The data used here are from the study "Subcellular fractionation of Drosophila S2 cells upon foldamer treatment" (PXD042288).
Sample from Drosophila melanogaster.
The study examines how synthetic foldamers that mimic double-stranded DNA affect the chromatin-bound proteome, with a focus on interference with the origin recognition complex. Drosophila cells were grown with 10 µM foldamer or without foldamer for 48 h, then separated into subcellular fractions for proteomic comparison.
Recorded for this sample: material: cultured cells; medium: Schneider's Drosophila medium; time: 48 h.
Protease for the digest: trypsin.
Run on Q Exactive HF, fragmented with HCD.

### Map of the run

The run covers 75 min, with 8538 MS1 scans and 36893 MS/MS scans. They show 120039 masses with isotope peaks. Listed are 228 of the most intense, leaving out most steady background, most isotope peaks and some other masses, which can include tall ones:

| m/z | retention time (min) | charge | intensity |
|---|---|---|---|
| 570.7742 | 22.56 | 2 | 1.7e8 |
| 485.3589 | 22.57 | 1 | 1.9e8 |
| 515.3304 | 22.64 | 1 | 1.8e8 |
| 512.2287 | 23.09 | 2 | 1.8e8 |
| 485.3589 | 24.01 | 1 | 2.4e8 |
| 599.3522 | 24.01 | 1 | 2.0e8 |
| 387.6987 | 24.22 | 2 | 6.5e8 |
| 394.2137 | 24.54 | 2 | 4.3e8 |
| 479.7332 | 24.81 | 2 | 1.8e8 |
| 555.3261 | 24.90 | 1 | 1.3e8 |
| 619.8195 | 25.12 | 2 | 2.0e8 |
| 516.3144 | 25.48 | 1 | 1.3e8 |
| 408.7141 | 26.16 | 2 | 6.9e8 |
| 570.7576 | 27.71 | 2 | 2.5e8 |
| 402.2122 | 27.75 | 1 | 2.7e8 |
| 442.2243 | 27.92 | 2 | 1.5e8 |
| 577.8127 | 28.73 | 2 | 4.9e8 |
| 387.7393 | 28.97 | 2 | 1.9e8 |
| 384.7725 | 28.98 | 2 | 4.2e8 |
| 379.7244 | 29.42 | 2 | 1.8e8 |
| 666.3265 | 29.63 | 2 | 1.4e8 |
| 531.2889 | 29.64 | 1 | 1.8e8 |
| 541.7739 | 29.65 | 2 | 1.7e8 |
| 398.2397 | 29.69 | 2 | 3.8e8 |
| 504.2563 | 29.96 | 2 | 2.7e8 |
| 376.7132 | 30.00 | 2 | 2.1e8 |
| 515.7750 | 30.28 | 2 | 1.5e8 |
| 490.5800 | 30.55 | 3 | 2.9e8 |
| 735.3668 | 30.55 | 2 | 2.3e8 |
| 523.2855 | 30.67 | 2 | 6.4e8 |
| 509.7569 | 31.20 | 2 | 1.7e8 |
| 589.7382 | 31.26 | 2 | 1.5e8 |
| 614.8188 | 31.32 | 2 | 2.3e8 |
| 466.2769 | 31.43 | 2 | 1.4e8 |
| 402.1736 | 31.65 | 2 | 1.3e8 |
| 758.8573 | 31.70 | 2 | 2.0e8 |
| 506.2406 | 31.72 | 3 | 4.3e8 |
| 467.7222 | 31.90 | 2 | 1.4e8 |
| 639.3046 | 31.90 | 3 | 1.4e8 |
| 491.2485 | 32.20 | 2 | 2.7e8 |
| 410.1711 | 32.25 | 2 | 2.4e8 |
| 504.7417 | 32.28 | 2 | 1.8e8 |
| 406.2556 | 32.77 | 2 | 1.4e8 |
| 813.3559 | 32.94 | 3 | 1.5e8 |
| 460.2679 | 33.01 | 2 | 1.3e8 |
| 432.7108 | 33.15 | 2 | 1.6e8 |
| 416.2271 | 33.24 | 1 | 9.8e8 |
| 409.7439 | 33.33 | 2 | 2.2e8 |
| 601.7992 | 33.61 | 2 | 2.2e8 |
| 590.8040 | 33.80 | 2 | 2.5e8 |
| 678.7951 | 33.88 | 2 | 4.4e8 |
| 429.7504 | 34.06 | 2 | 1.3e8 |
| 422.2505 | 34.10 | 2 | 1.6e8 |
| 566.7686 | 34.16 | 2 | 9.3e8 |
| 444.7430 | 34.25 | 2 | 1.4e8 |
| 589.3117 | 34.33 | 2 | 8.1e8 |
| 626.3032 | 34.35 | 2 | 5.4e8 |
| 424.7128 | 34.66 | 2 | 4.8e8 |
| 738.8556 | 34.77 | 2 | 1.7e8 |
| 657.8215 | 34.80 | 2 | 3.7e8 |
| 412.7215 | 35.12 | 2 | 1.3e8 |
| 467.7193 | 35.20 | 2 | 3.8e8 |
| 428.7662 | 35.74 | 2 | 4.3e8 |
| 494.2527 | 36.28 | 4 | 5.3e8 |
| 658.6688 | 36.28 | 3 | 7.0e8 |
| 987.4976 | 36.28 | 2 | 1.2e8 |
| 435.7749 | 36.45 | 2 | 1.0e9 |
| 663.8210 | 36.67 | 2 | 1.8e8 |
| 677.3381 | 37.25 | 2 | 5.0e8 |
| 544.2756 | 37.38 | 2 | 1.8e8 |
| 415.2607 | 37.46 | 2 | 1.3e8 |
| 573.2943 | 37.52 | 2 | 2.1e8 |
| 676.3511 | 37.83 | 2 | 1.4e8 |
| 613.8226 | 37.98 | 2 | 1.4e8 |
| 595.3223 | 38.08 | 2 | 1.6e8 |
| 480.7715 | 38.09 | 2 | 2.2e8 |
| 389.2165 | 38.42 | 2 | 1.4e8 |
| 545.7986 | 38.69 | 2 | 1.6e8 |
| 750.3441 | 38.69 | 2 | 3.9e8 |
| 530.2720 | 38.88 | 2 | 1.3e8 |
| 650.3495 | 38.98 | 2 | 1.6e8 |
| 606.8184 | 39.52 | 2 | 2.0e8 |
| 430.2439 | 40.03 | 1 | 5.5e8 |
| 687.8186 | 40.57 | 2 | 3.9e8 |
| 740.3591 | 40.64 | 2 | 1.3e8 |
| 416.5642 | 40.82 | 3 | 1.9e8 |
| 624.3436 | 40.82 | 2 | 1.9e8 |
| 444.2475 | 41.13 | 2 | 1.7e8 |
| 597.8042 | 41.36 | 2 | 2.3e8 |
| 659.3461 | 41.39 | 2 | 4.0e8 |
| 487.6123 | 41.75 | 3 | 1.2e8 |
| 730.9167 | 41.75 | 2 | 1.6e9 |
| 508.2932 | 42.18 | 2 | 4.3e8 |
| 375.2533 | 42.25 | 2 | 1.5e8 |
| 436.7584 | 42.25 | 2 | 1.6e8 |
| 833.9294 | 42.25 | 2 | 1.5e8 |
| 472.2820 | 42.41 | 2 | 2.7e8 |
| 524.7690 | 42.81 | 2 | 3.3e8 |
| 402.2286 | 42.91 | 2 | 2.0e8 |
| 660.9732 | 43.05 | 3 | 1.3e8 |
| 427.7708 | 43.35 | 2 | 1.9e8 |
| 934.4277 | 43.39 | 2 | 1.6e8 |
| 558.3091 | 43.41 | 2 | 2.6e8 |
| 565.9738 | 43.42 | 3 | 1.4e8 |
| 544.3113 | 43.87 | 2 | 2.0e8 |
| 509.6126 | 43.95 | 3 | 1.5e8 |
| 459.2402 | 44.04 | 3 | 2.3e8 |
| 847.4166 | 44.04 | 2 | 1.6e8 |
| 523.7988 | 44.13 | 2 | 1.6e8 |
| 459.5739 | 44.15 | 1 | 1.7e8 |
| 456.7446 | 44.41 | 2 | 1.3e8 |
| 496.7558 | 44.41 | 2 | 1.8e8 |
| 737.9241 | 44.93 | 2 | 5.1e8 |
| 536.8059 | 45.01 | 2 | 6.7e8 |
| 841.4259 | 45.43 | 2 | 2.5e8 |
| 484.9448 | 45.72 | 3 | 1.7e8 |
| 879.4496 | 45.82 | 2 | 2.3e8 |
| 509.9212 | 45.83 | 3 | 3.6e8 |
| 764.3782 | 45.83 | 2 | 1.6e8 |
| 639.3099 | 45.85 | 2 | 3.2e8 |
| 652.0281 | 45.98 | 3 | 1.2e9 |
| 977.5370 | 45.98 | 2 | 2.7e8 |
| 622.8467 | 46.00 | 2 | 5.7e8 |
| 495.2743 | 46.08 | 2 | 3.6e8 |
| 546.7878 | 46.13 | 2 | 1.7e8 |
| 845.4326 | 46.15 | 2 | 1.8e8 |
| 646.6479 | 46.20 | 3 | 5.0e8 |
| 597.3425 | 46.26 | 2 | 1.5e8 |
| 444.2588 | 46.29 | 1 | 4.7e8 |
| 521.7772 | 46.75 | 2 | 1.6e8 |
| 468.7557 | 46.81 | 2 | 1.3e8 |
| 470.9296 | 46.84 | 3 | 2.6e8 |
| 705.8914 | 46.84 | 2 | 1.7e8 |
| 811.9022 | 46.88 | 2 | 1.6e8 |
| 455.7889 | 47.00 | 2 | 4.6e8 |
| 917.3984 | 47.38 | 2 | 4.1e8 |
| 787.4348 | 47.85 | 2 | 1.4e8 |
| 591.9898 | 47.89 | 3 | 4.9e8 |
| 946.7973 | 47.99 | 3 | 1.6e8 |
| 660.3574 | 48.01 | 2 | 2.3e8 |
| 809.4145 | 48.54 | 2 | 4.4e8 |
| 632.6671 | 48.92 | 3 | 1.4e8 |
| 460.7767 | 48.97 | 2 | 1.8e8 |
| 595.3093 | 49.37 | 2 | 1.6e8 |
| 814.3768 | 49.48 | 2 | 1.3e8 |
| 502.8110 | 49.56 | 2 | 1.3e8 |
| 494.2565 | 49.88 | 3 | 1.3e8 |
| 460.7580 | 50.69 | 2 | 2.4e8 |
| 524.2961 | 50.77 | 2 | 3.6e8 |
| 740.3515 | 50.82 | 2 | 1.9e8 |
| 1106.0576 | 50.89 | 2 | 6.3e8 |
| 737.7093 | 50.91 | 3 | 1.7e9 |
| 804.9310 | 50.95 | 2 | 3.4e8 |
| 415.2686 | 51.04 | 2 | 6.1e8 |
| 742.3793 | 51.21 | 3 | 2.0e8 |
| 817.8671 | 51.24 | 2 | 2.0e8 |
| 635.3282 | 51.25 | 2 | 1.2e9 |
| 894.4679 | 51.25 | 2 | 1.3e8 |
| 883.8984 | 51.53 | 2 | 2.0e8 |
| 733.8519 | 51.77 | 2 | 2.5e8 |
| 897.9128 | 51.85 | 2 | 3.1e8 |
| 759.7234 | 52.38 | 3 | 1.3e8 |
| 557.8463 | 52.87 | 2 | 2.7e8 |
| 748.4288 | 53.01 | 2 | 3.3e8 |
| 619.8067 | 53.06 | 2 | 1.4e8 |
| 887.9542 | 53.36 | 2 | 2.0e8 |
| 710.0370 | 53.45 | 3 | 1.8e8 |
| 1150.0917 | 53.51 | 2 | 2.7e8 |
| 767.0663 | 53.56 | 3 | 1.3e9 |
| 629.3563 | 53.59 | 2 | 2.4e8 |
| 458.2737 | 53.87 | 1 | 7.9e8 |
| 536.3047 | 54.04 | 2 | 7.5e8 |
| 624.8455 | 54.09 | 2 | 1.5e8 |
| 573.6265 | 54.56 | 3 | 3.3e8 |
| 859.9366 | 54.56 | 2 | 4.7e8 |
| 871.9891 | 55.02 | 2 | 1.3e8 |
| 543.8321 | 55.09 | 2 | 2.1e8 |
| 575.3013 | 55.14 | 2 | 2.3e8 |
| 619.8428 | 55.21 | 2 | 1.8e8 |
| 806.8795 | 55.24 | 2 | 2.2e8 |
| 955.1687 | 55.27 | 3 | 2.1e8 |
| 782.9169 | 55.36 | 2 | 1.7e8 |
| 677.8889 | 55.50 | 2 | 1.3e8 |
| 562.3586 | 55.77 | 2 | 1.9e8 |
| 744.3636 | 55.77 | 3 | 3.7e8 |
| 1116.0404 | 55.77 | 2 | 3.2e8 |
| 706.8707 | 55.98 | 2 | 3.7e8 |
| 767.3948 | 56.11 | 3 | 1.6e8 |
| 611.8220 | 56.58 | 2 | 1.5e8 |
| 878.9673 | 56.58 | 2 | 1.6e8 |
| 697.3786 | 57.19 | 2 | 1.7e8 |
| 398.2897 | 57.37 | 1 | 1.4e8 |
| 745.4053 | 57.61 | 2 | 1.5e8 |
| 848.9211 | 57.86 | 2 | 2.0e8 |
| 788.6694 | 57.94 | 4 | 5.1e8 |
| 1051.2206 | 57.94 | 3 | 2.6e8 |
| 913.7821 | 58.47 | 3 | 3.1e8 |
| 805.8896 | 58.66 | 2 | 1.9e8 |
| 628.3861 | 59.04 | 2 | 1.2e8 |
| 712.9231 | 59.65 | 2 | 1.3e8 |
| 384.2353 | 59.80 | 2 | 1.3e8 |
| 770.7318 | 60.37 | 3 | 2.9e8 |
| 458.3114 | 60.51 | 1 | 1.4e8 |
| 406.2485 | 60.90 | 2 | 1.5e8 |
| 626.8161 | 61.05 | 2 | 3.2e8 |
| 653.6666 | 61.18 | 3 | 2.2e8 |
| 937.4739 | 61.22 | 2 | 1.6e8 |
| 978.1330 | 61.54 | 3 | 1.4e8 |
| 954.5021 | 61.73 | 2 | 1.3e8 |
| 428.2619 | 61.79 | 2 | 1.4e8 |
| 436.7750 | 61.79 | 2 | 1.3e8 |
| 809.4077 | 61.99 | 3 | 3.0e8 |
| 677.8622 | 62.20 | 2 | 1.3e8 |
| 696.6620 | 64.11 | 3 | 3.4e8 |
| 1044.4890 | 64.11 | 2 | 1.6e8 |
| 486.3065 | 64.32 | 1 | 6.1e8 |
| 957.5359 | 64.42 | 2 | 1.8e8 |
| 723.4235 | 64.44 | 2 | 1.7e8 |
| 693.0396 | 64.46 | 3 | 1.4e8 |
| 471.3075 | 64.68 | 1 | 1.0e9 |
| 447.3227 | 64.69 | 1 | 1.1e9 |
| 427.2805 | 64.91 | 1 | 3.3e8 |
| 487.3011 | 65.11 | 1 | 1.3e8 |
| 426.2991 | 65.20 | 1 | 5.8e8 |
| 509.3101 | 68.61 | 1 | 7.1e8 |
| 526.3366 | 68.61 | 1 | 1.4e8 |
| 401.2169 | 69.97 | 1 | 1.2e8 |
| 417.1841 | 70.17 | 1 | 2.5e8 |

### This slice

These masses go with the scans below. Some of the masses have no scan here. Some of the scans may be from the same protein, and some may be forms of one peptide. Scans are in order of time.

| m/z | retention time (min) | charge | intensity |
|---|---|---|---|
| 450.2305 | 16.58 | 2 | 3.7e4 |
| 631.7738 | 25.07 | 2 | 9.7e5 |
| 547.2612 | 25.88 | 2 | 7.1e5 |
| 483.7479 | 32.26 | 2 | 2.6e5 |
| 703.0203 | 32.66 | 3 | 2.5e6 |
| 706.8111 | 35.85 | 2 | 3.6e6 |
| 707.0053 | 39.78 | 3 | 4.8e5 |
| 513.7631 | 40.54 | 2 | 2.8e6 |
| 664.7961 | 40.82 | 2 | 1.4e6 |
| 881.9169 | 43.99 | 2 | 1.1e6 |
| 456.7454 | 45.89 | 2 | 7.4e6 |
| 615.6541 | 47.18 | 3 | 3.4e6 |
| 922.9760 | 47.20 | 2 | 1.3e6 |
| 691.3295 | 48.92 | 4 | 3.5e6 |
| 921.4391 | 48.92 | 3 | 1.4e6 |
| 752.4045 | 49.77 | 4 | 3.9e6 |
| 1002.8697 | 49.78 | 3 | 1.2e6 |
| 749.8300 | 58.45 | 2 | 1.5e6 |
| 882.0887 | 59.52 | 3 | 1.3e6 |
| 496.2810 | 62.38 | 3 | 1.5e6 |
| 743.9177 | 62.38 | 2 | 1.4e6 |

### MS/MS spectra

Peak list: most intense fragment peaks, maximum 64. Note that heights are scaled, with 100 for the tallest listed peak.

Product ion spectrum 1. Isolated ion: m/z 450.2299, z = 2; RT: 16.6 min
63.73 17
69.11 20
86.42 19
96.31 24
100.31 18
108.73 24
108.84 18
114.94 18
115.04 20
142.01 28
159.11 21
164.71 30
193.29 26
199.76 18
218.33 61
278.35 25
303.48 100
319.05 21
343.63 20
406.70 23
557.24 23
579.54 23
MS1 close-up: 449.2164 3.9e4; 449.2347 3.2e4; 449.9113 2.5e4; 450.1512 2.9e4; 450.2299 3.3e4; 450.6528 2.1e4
Annotation: nothing assigned
Interpretation: none found

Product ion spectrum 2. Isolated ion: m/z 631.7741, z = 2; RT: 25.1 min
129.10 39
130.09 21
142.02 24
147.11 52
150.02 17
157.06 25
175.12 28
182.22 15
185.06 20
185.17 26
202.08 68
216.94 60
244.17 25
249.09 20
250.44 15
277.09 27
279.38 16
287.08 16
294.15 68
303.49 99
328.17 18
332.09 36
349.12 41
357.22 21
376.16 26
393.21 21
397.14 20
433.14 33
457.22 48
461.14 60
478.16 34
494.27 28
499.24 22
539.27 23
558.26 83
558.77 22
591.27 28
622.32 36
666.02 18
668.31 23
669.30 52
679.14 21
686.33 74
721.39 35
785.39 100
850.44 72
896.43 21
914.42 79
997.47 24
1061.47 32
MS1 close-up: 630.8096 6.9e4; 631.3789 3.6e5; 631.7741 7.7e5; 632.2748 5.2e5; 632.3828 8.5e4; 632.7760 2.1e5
Annotation:
y1	147.11
y2	294.15
y3	457.22
y4	558.26
y5	686.33
y6	785.39
y7	914.42
y8	1061.47
b2	202.08
b3	349.12
b4	478.16
y1-H2O	129.10
y1-NH3	130.09
y3-CH4SO	393.21
y5-CH4SO	622.32
y5-H2O	668.31
y5-NH3	669.30
y6-CH4SO	721.39
y7-CH4SO	850.44
y7-H2O	896.43
y8-CH4SO	997.47
b2-NH3	185.06
b3-NH3	332.09
b4-NH3	461.14
int(M(ox)E-CO)	249.09
int(M(ox)E)	277.09
int(M(ox)EV)	376.16
Interpretation: SNM(ox)EVQTYM(ox)K (prob. 99%)
Source protein: Brahma associated protein 55kD (Bap55, Q7K012)

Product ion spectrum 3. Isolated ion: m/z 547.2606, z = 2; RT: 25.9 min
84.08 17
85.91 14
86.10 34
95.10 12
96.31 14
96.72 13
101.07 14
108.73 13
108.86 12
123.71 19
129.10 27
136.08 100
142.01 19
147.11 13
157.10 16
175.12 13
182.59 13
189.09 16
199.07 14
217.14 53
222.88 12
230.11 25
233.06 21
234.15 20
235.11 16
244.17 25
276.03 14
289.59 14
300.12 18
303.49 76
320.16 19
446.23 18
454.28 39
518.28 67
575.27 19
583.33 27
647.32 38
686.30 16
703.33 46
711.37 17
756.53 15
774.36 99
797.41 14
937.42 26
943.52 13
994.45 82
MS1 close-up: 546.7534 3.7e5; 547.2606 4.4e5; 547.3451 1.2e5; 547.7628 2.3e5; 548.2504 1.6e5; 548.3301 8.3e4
Annotation:
y1	147.11
y2	244.17
y4	446.23
y5	575.27
y6	703.33
y7	774.36
y8	937.42
y9	994.45
b2	157.10
b3	320.16
y6-NH3	686.30
a2	129.10
int(YA)	235.11
immonium K-NH3	84.08
immonium Q	101.07
immonium Y	136.08
Interpretation: VGYAQEDSPK (prob. 99%)
Source protein: Brahma associated protein 55kD (Bap55, Q7K012)

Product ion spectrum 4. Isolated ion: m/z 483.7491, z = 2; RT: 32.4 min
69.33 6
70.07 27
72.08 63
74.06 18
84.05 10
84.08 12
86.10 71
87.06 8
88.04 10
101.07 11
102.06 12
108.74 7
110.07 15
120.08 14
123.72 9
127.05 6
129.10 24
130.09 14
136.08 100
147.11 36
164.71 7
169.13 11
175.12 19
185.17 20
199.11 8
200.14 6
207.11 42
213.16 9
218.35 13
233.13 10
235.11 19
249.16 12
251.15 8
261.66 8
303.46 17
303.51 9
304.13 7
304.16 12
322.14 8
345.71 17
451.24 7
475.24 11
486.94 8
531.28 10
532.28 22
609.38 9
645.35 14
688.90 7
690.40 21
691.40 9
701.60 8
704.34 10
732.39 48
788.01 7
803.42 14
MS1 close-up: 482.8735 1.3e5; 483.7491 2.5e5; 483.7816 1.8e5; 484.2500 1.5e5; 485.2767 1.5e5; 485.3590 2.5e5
Annotation:
y1	175.12
y2	304.16
y4	532.28
y5	645.35
y6	732.39
y7	803.42
b2	235.11
b3	322.14
b3-H2O	304.13
a2	207.11
p-NH3^2	475.24
int(LV-CO)	185.17
int(LV)	213.16
immonium V	72.08
immonium E-H2O	84.05
immonium L/I	86.10
immonium E	102.06
immonium Y	136.08
Interpretation: YASLVEER (prob. 99%)
Source protein: Cell division cycle 5, isoform A (Cdc5, Q9W0R0)

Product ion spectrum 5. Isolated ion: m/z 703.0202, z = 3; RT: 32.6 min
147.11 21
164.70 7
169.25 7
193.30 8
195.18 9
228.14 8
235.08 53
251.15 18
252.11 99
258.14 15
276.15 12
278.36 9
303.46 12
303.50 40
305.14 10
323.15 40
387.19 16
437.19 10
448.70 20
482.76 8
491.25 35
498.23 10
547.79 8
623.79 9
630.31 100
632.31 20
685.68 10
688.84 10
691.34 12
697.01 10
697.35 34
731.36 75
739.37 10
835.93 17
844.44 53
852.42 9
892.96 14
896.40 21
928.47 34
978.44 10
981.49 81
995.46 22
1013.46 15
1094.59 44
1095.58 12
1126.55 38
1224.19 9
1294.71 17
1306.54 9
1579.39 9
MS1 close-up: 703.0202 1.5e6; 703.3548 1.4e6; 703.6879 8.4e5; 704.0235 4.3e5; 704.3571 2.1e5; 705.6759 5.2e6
Annotation:
y1	147.11
y2	276.15
y5	630.31
y6	731.36
y7	844.44
y8	981.49
y8^2	491.25
y9	1094.59
y9^2	547.79
y11	1294.71
y15^2	835.93
y16^2	892.96
y17^2	928.47
b2	252.11
b3	323.15
b4	437.19
b10	1013.46
b11	1126.55
b12^2	632.31
b13^2	688.84
b14^2	739.37
b16^2	852.42
y2-H2O	258.14
y3-NH3	387.19
b2-NH3	235.08
b3-H2O	305.14
b9-H2O	896.40
b9-H2O^2	448.70
b10-H2O	995.46
b10-H2O^2	498.23
b12-NH3^2	623.79
p-H2O^3	697.01
p-NH3^3	697.35
int(LH)	251.15
Interpretation: NHANSTSTTVLHLTPEQEK (prob. 99%)
Source protein: Eukaryotic peptide chain release factor subunit 1 (eRF1, Q9VPH7)

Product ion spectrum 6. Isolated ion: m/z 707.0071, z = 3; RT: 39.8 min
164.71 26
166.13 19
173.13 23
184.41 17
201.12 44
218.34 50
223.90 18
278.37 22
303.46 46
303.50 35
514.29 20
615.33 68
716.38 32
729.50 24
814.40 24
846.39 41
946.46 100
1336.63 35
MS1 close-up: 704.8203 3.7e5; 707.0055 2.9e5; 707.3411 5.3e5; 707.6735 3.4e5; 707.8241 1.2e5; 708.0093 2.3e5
Annotation:
y5	615.33
y6	716.38
y8	946.46
y12	1336.63
y15^2	846.39
b2	201.12
a2	173.13
Interpretation: LSINPEESM(ox)GVTETPAHYK (prob. 90%)
Source protein: Cell division cycle 5, isoform A (Cdc5, Q9W0R0)

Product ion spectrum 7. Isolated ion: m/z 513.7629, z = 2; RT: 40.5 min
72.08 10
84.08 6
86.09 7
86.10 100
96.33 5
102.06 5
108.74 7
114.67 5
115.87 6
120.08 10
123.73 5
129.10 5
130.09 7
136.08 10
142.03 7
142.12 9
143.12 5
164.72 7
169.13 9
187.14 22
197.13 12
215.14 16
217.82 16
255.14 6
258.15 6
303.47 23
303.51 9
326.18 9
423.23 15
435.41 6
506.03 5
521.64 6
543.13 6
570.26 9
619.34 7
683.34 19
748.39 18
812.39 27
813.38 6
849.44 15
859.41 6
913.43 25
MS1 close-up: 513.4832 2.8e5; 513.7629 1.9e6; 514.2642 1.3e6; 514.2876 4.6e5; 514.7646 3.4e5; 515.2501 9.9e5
Annotation:
y3	423.23
y4	570.26
y5	683.34
y6	812.39
y7	913.43
b2	215.14
y1-H2O	129.10
y1-NH3	130.09
y2-H2O	258.15
y5-CH4SO	619.34
y6-CH4SO	748.39
y7-CH4SO	849.44
b2-H2O	197.13
b3-H2O	326.18
a2	187.14
immonium K-NH3	84.08
immonium L/I	86.10
immonium E	102.06
immonium F	120.08
Interpretation: LTELM(ox)FEK (prob. 99%)
Source protein: Brahma associated protein 55kD (Bap55, Q7K012)

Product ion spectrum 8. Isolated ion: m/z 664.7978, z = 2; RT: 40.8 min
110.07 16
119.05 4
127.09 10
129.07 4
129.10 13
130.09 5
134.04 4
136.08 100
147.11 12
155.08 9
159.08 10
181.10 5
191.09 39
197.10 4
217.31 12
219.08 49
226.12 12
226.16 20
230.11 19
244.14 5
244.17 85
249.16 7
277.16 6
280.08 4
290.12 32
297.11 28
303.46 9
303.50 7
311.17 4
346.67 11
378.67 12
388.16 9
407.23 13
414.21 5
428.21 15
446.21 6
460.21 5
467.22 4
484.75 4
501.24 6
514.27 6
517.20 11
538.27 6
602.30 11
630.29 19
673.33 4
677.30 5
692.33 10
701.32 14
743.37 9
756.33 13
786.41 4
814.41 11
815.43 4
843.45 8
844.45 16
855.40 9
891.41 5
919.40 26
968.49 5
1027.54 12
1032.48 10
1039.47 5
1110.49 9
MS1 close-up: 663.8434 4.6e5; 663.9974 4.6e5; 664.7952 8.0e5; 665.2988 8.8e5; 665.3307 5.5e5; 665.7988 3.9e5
Annotation:
y1	134.04
y2	297.11
y8	1039.47
b2	219.08
b3	290.12
b7	756.33
b7^2	378.67
b8	919.40
b8^2	460.21
b9	1032.48
b2-CH4SO	155.08
b3-CH4SO	226.12
b7-CH4SO	692.33
b8-CH4SO	855.40
a2	191.09
a8	891.41
int(YI-CO)	249.16
int(YI)	277.16
int(SHY)	388.16
int(HYI)	414.21
int(IESH)	467.22
int(SHYI)	501.24
int(ESHY)	517.20
immonium H	110.07
immonium Y	136.08
Interpretation: M(ox)AAIESHYIYD (prob. 99%)
Source protein: protein-serine/threonine phosphatase (Cg17746, Q9VZS1)

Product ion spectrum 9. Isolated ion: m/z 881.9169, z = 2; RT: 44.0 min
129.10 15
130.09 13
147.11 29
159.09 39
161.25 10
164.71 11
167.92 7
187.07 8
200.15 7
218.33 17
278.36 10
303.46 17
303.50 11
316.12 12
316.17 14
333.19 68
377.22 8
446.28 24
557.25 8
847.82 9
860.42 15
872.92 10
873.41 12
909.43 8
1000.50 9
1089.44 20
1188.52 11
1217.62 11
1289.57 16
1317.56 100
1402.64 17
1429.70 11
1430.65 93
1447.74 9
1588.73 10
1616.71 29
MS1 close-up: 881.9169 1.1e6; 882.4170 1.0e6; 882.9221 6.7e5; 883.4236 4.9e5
Annotation:
y1	147.11
y2	333.19
y3	446.28
y10	1217.62
y12	1447.74
b2	187.07
b3	316.12
b10	1089.44
b11	1188.52
b12	1317.56
b13	1430.65
b14	1616.71
y1-H2O	129.10
y1-NH3	130.09
y2-NH3	316.17
y12-H2O	1429.70
a14	1588.73
p-H2O^2	872.92
p-NH3^2	873.41
immonium W	159.09
Interpretation: (ac)-SGEETSADRNVEIWK (prob. 99%)
Source protein: Eukaryotic peptide chain release factor subunit 1 (eRF1, Q9VPH7)

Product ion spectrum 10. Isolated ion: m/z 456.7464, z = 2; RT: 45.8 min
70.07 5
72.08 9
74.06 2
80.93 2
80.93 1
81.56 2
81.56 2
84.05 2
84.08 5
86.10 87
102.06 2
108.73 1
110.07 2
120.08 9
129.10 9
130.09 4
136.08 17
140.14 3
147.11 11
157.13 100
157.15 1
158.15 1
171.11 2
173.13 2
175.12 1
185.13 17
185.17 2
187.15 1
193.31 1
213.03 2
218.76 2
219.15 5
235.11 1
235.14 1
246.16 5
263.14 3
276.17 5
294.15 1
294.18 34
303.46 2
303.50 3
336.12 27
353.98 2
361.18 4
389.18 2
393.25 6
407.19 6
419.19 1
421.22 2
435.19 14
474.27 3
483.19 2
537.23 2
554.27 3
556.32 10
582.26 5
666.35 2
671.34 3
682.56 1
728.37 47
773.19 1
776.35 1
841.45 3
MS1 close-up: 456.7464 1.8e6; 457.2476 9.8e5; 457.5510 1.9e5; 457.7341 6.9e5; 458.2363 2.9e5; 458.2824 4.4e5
Annotation:
y1	147.11
y2	294.18
y3	393.25
y4	556.32
y5	671.34
y6	728.37
y7	841.45
y7^2	421.22
b2	185.13
y1-H2O	129.10
y1-NH3	130.09
y2-H2O	276.17
a2	157.13
int(LG)	171.11
int(YV-CO)	235.14
int(YV)	263.14
int(GDY)	336.12
int(GDYV)	435.19
immonium V	72.08
immonium K-NH3	84.08
immonium L/I	86.10
immonium F	120.08
immonium Y	136.08
Interpretation: ALGDYVFK (prob. 99%)
Source protein: protein-serine/threonine phosphatase (Cg17746, Q9VZS1)

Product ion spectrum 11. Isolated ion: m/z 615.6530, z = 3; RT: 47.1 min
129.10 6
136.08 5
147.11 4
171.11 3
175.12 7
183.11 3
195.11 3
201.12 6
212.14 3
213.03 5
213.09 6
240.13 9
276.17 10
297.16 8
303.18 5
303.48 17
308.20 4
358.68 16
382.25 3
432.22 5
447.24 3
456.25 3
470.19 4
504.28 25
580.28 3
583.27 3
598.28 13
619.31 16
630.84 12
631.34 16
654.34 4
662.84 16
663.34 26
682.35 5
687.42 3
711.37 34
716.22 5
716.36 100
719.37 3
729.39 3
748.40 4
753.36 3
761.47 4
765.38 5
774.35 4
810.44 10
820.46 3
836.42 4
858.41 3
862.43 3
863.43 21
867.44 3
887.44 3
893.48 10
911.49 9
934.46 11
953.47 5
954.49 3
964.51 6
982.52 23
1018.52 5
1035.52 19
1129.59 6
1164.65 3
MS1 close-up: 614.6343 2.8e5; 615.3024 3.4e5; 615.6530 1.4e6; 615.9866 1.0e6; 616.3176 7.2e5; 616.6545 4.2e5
Annotation:
y1	175.12
y2	276.17
y4	504.28
y5	619.31
y6	716.36
y6^2	358.68
y7	863.43
y7^2	432.22
y8	934.46
y9	1035.52
b5	598.28
b6	711.37
b7	810.44
b8	911.49
b8^2	456.25
b9	982.52
b10	1129.59
b5-H2O	580.28
b8-H2O	893.48
b8-H2O^2	447.24
b9-H2O	964.51
b12-NH3^2	662.84
int(VT-H2O)	183.11
int(VT)	201.12
int(PD)	213.09
int(PEDQ)	470.19
int(PEDQI)	583.27
b12-NH3^2 M+1	663.34
Interpretation: KPEDQIVTAFPDVETR (prob. 99%)
Source protein: protein-serine/threonine phosphatase (Cg17746, Q9VZS1)

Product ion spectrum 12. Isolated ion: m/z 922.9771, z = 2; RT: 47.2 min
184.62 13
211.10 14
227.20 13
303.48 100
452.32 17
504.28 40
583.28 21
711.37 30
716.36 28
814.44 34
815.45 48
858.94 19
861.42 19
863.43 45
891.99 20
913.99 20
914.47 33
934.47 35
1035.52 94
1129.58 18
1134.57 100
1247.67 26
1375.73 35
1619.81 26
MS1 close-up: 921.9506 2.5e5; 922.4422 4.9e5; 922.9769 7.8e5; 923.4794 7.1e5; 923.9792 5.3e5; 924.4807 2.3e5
Same neutral mass as scan 11, in a different charge state and at about the same time. Recurring here: scan 11's b6, b10, y4, y6, y7, y8 and y9.
Annotation:
y4	504.28
y6	716.36
y7	863.43
y8	934.47
y9	1035.52
y10	1134.57
y11	1247.67
y12	1375.73
y14	1619.81
y15^2	858.94
b6	711.37
b10	1129.58
p-H2O^2	913.99
p-NH3^2	914.47
int(PEDQI)	583.28
Interpretation: KPEDQIVTAFPDVETR (prob. 99%)
Source protein: protein-serine/threonine phosphatase (Cg17746, Q9VZS1)

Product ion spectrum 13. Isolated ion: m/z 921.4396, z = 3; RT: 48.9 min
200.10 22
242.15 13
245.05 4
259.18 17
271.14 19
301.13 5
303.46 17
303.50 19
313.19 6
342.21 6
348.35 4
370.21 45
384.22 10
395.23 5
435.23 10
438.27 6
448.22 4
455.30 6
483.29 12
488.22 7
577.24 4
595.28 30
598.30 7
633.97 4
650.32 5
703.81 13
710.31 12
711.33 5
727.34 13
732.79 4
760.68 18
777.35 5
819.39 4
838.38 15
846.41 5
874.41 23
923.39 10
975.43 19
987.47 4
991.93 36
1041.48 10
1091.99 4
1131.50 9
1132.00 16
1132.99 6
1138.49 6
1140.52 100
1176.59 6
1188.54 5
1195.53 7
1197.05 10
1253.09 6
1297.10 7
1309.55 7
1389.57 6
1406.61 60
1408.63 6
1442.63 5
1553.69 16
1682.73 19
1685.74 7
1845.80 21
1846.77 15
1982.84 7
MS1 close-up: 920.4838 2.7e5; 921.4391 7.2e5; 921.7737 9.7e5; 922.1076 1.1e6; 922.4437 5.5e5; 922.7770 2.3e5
Annotation:
y4	448.22
y5	595.28
y6	710.31
y7	838.38
y8	975.43
y8^2	488.22
y9	1138.49
y10	1195.53
y11	1309.55
y12	1406.61
y12^2	703.81
y13	1553.69
y13^2	777.35
y14	1682.73
y15	1845.80
y15^2	923.39
y16	1982.84
y16^2	991.93
y17^2	1041.48
y18^2	1091.99
y19^2	1140.52
y20^2	1197.05
b3	242.15
b4	370.21
b5	483.29
y12-NH3	1389.57
y19-H2O^2	1131.50
y19-NH3^2	1132.00
y20-NH3^2	1188.54
a4	342.21
a5	455.30
int(AQ)	200.10
int(AAQ)	271.14
int(HY)	301.13
int(AQI)	313.19
int(AAQI)	384.22
int(PTVH)	435.23
int(HYEF)	577.24
int(PTVHY)	598.30
int(PTVHYE)	727.34
Interpretation: VAAQIPTVHYEFPNGYHQDFGSER (prob. 99%)
Source protein: Brahma associated protein 55kD (Bap55, Q7K012)

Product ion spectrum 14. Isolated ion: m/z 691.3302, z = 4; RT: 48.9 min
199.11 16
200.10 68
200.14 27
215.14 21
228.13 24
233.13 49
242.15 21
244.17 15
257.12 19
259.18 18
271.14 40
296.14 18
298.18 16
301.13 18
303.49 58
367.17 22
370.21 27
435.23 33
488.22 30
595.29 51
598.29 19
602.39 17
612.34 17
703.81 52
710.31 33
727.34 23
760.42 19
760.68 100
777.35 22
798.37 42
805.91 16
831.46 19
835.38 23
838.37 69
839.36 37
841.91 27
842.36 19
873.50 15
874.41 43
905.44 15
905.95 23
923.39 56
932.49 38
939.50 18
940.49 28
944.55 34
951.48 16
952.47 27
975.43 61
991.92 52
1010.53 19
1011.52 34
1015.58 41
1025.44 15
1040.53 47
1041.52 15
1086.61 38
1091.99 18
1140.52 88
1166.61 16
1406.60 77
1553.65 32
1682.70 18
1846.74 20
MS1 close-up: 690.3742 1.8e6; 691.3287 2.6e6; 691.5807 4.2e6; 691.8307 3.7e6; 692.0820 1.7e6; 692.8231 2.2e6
The same neutral mass as scan 13, in a different charge state and at about the same time. The peaks in common include scan 13's y12, y12^2, y13^2, y14, y15^2, y16^2, y18^2 and y19^2.
Annotation:
y5	595.29
y6	710.31
y7	838.37
y8	975.43
y8^2	488.22
y12	1406.60
y12^2	703.81
y13^2	777.35
y14	1682.70
y15^2	923.39
y16^2	991.92
y18^2	1091.99
y19^2	1140.52
y19^3	760.68
y20^3	798.37
b3	242.15
b4	370.21
int(AAQ)	271.14
int(PTV)	298.18
int(PTVH)	435.23
int(PTVHYE)	727.34
Interpretation: VAAQIPTVHYEFPNGYHQDFGSER (prob. 99%)
Source protein: Brahma associated protein 55kD (Bap55, Q7K012)

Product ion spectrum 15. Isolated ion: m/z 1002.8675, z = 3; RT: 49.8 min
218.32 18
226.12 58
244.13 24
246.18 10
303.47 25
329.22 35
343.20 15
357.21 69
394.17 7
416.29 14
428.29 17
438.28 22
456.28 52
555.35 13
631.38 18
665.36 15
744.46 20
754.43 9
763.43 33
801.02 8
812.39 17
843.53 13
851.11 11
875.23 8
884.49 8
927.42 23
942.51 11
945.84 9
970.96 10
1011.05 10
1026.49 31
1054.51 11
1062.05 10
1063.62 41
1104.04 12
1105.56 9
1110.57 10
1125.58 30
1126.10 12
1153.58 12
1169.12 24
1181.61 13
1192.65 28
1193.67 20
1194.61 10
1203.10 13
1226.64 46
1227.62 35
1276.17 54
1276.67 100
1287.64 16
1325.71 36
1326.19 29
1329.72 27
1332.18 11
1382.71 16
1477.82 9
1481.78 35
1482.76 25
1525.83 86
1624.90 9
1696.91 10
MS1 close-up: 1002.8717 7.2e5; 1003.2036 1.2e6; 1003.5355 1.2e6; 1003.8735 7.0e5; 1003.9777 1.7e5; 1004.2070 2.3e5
Annotation:
y2	246.18
y4	416.29
y6	631.38
y7	744.46
y8	843.53
y10	1063.62
y11	1192.65
y12	1329.72
y12^2	665.36
y14	1525.83
y14^2	763.43
y15	1624.90
y18^2	942.51
y19^2	1011.05
y22^2	1125.58
y23^2	1169.12
y24^2	1226.64
y25^2	1276.17
y26^2	1325.71
b3	244.13
b4	357.21
b5	456.28
b6	555.35
b15	1382.71
b16	1481.78
y14-H2O^2	754.43
b3-H2O	226.12
b5-H2O	438.28
b12-H2O	1105.56
b26-NH3^2	1287.64
a4	329.22
a5	428.29
y25^2 M+1	1276.67
Interpretation: ATALVVDSGATHTSAVPVHEGYVLSQAVVK (prob. 99%)
Source protein: Brahma associated protein 55kD (Bap55, Q7K012)

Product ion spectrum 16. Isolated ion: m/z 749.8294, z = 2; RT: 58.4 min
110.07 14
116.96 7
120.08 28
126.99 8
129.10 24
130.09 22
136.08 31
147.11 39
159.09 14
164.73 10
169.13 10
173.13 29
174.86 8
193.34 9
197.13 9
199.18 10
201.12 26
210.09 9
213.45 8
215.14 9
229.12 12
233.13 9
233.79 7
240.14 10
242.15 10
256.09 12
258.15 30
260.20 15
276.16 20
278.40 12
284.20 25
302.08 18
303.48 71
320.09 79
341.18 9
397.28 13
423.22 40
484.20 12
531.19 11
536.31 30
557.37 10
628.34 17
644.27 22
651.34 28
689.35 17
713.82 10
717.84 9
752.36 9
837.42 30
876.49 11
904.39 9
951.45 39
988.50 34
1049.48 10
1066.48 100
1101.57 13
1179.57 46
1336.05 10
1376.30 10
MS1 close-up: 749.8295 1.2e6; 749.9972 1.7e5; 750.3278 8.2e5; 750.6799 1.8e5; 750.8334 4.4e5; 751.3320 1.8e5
Annotation:
y1	147.11
y2	276.16
y3	423.22
y4	536.31
y5	651.34
y6	837.42
y7	951.45
y8	1066.48
y9	1179.57
b3	320.09
y1-H2O	129.10
y1-NH3	130.09
y2-H2O	258.15
b3-CH4SO	256.09
b3-H2O	302.08
b5-CH4SO	484.20
int(ID-CO)	201.12
int(ID)	229.12
int(DNWD)	531.19
immonium F	120.08
immonium W	159.09
Interpretation: DGM(ox)IDNWDLFEK (prob. 99%)
Source protein: Brahma associated protein 55kD (Bap55, Q7K012)

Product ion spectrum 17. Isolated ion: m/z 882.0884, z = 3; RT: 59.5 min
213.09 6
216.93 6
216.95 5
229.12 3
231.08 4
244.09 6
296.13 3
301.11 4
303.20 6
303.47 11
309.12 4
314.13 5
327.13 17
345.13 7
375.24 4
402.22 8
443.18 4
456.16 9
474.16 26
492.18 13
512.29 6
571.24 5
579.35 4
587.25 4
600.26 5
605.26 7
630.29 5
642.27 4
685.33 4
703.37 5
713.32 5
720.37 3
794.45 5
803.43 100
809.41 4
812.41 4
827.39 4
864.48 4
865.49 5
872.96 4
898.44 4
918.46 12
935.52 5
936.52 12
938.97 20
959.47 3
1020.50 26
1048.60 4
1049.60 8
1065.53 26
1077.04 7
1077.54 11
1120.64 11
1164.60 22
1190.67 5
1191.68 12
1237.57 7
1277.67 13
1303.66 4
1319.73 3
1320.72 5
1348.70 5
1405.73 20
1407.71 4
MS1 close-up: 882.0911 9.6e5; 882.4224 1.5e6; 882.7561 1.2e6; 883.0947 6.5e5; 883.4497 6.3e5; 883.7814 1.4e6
Annotation:
y3	375.24
y4	512.29
y7	803.43
y7^2	402.22
y8	918.46
y9	1065.53
y10	1164.60
y11	1277.67
y12	1348.70
y13	1405.73
y13^2	703.37
y18^2	938.97
y19^2	1020.50
y20^2	1077.04
b3	244.09
b5	492.18
b6	605.26
b4-H2O	327.13
b5-H2O	474.16
b6-H2O	587.25
int(DP)	213.09
y20^2 M+1	1077.54
Interpretation: (ac)-SGGTM(ox)LYGGDEIGALVFDPGHHSLR (prob. 99%)
Source protein: Brahma associated protein 55kD (Bap55, Q7K012)

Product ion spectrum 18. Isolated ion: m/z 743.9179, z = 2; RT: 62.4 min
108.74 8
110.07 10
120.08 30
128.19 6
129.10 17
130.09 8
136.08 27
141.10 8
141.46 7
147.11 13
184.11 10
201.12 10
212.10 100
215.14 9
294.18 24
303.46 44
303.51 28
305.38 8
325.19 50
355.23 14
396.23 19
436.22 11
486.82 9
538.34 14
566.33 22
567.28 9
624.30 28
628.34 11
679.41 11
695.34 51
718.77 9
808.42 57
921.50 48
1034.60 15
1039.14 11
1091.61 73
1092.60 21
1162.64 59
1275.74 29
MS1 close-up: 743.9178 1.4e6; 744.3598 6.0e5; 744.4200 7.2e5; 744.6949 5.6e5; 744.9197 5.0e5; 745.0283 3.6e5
Annotation:
y1	147.11
y2	294.18
y5	567.28
y6	624.30
y7	695.34
y8	808.42
y9	921.50
y10	1034.60
y11	1091.61
y12	1162.64
y13	1275.74
b2	212.10
b3	325.19
b4	396.23
b6	566.33
b7	679.41
y1-H2O	129.10
y1-NH3	130.09
b5-NH3	436.22
a2	184.11
int(IAGL)	355.23
immonium F	120.08
Interpretation: PNIAGLILAGSADFK (prob. 99%)
Source protein: Eukaryotic peptide chain release factor subunit 1 (eRF1, Q9VPH7)

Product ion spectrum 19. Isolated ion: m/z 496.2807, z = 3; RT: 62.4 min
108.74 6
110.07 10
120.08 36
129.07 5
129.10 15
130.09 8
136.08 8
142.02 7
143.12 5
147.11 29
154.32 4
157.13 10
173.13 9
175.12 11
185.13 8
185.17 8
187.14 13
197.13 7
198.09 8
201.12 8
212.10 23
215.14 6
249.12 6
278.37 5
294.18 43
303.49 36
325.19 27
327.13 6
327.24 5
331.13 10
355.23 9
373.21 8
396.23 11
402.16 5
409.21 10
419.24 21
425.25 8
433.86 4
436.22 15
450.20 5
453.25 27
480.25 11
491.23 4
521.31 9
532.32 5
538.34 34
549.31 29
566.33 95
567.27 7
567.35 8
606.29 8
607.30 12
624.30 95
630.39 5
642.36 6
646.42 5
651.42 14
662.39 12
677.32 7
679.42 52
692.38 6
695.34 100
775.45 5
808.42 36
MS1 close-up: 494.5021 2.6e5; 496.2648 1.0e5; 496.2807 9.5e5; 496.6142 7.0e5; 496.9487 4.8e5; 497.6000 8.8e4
Same neutral mass as scan 18, in a different charge state and at about the same time. The peaks in common include that scan's b4, b6, b7, y1, y2, y6, y7 and y8.
Annotation:
y1	147.11
y2	294.18
y3	409.21
y4	480.25
y6	624.30
y7	695.34
y8	808.42
b2	212.10
b3	325.19
b4	396.23
b5	453.25
b6	566.33
b7	679.42
y1-H2O	129.10
y1-NH3	130.09
y6-H2O	606.29
y7-H2O	677.32
b5-NH3	436.22
b6-NH3	549.31
b7-NH3	662.39
a6	538.34
a7	651.42
int(AG)	129.07
int(IA-CO)	157.13
int(IA)	185.13
int(GSAD)	331.13
int(IAGL)	355.23
immonium F	120.08
Interpretation: PNIAGLILAGSADFK (prob. 99%)
Source protein: Eukaryotic peptide chain release factor subunit 1 (eRF1, Q9VPH7)

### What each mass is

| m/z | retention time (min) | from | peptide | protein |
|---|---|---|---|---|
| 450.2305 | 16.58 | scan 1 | no label | - |
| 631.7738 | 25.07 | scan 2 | SNM(ox)EVQTYM(ox)K | Bap55 |
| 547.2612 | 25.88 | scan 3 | VGYAQEDSPK | Bap55 |
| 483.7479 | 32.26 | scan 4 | YASLVEER | Cdc5 |
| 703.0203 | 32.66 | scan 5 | NHANSTSTTVLHLTPEQEK | eRF1 |
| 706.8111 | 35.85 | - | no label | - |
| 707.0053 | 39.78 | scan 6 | LSINPEESM(ox)GVTETPAHYK | Cdc5 |
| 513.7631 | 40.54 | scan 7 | LTELM(ox)FEK | Bap55 |
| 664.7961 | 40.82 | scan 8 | M(ox)AAIESHYIYD | protein-serine/threonine phosphatase (Q9VZS1) |
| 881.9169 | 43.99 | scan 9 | (ac)-SGEETSADRNVEIWK | eRF1 |
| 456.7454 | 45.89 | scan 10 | ALGDYVFK | protein-serine/threonine phosphatase (Q9VZS1) |
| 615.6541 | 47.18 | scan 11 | KPEDQIVTAFPDVETR | protein-serine/threonine phosphatase (Q9VZS1) |
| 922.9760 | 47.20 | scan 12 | KPEDQIVTAFPDVETR | protein-serine/threonine phosphatase (Q9VZS1) |
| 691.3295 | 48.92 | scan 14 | VAAQIPTVHYEFPNGYHQDFGSER | Bap55 |
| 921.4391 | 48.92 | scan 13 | VAAQIPTVHYEFPNGYHQDFGSER | Bap55 |
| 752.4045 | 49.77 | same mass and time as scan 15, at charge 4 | ATALVVDSGATHTSAVPVHEGYVLSQAVVK | Bap55 |
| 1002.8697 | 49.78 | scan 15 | ATALVVDSGATHTSAVPVHEGYVLSQAVVK | Bap55 |
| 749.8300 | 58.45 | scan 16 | DGM(ox)IDNWDLFEK | Bap55 |
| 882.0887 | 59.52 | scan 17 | (ac)-SGGTM(ox)LYGGDEIGALVFDPGHHSLR | Bap55 |
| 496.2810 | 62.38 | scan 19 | PNIAGLILAGSADFK | eRF1 |
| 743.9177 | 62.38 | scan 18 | PNIAGLILAGSADFK | eRF1 |

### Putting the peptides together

- Scans 2, 3, 7, 13, 14, 15, 16 and 17: 7 peptides of Brahma associated protein 55kD (Bap55, Q7K012). These scans cover residues 2-36, 85-106, 141-148, 170-199 and 283-306 of its 425 residues.
- Scans 4 and 6: 2 peptides of Cell division cycle 5, isoform A (Cdc5, Q9W0R0). These scans cover residues 451-469 and 781-788 of its 814 residues.
- Scans 5, 9, 18 and 19: 3 peptides of Eukaryotic peptide chain release factor subunit 1 (eRF1, Q9VPH7). These scans cover residues 2-16, 219-233 and 335-353 of its 438 residues.
- Scans 8, 10, 11 and 12: 3 peptides of protein-serine/threonine phosphatase (Cg17746, Q9VZS1). These scans cover residues 185-192, 197-212 and 361-371 of its 371 residues.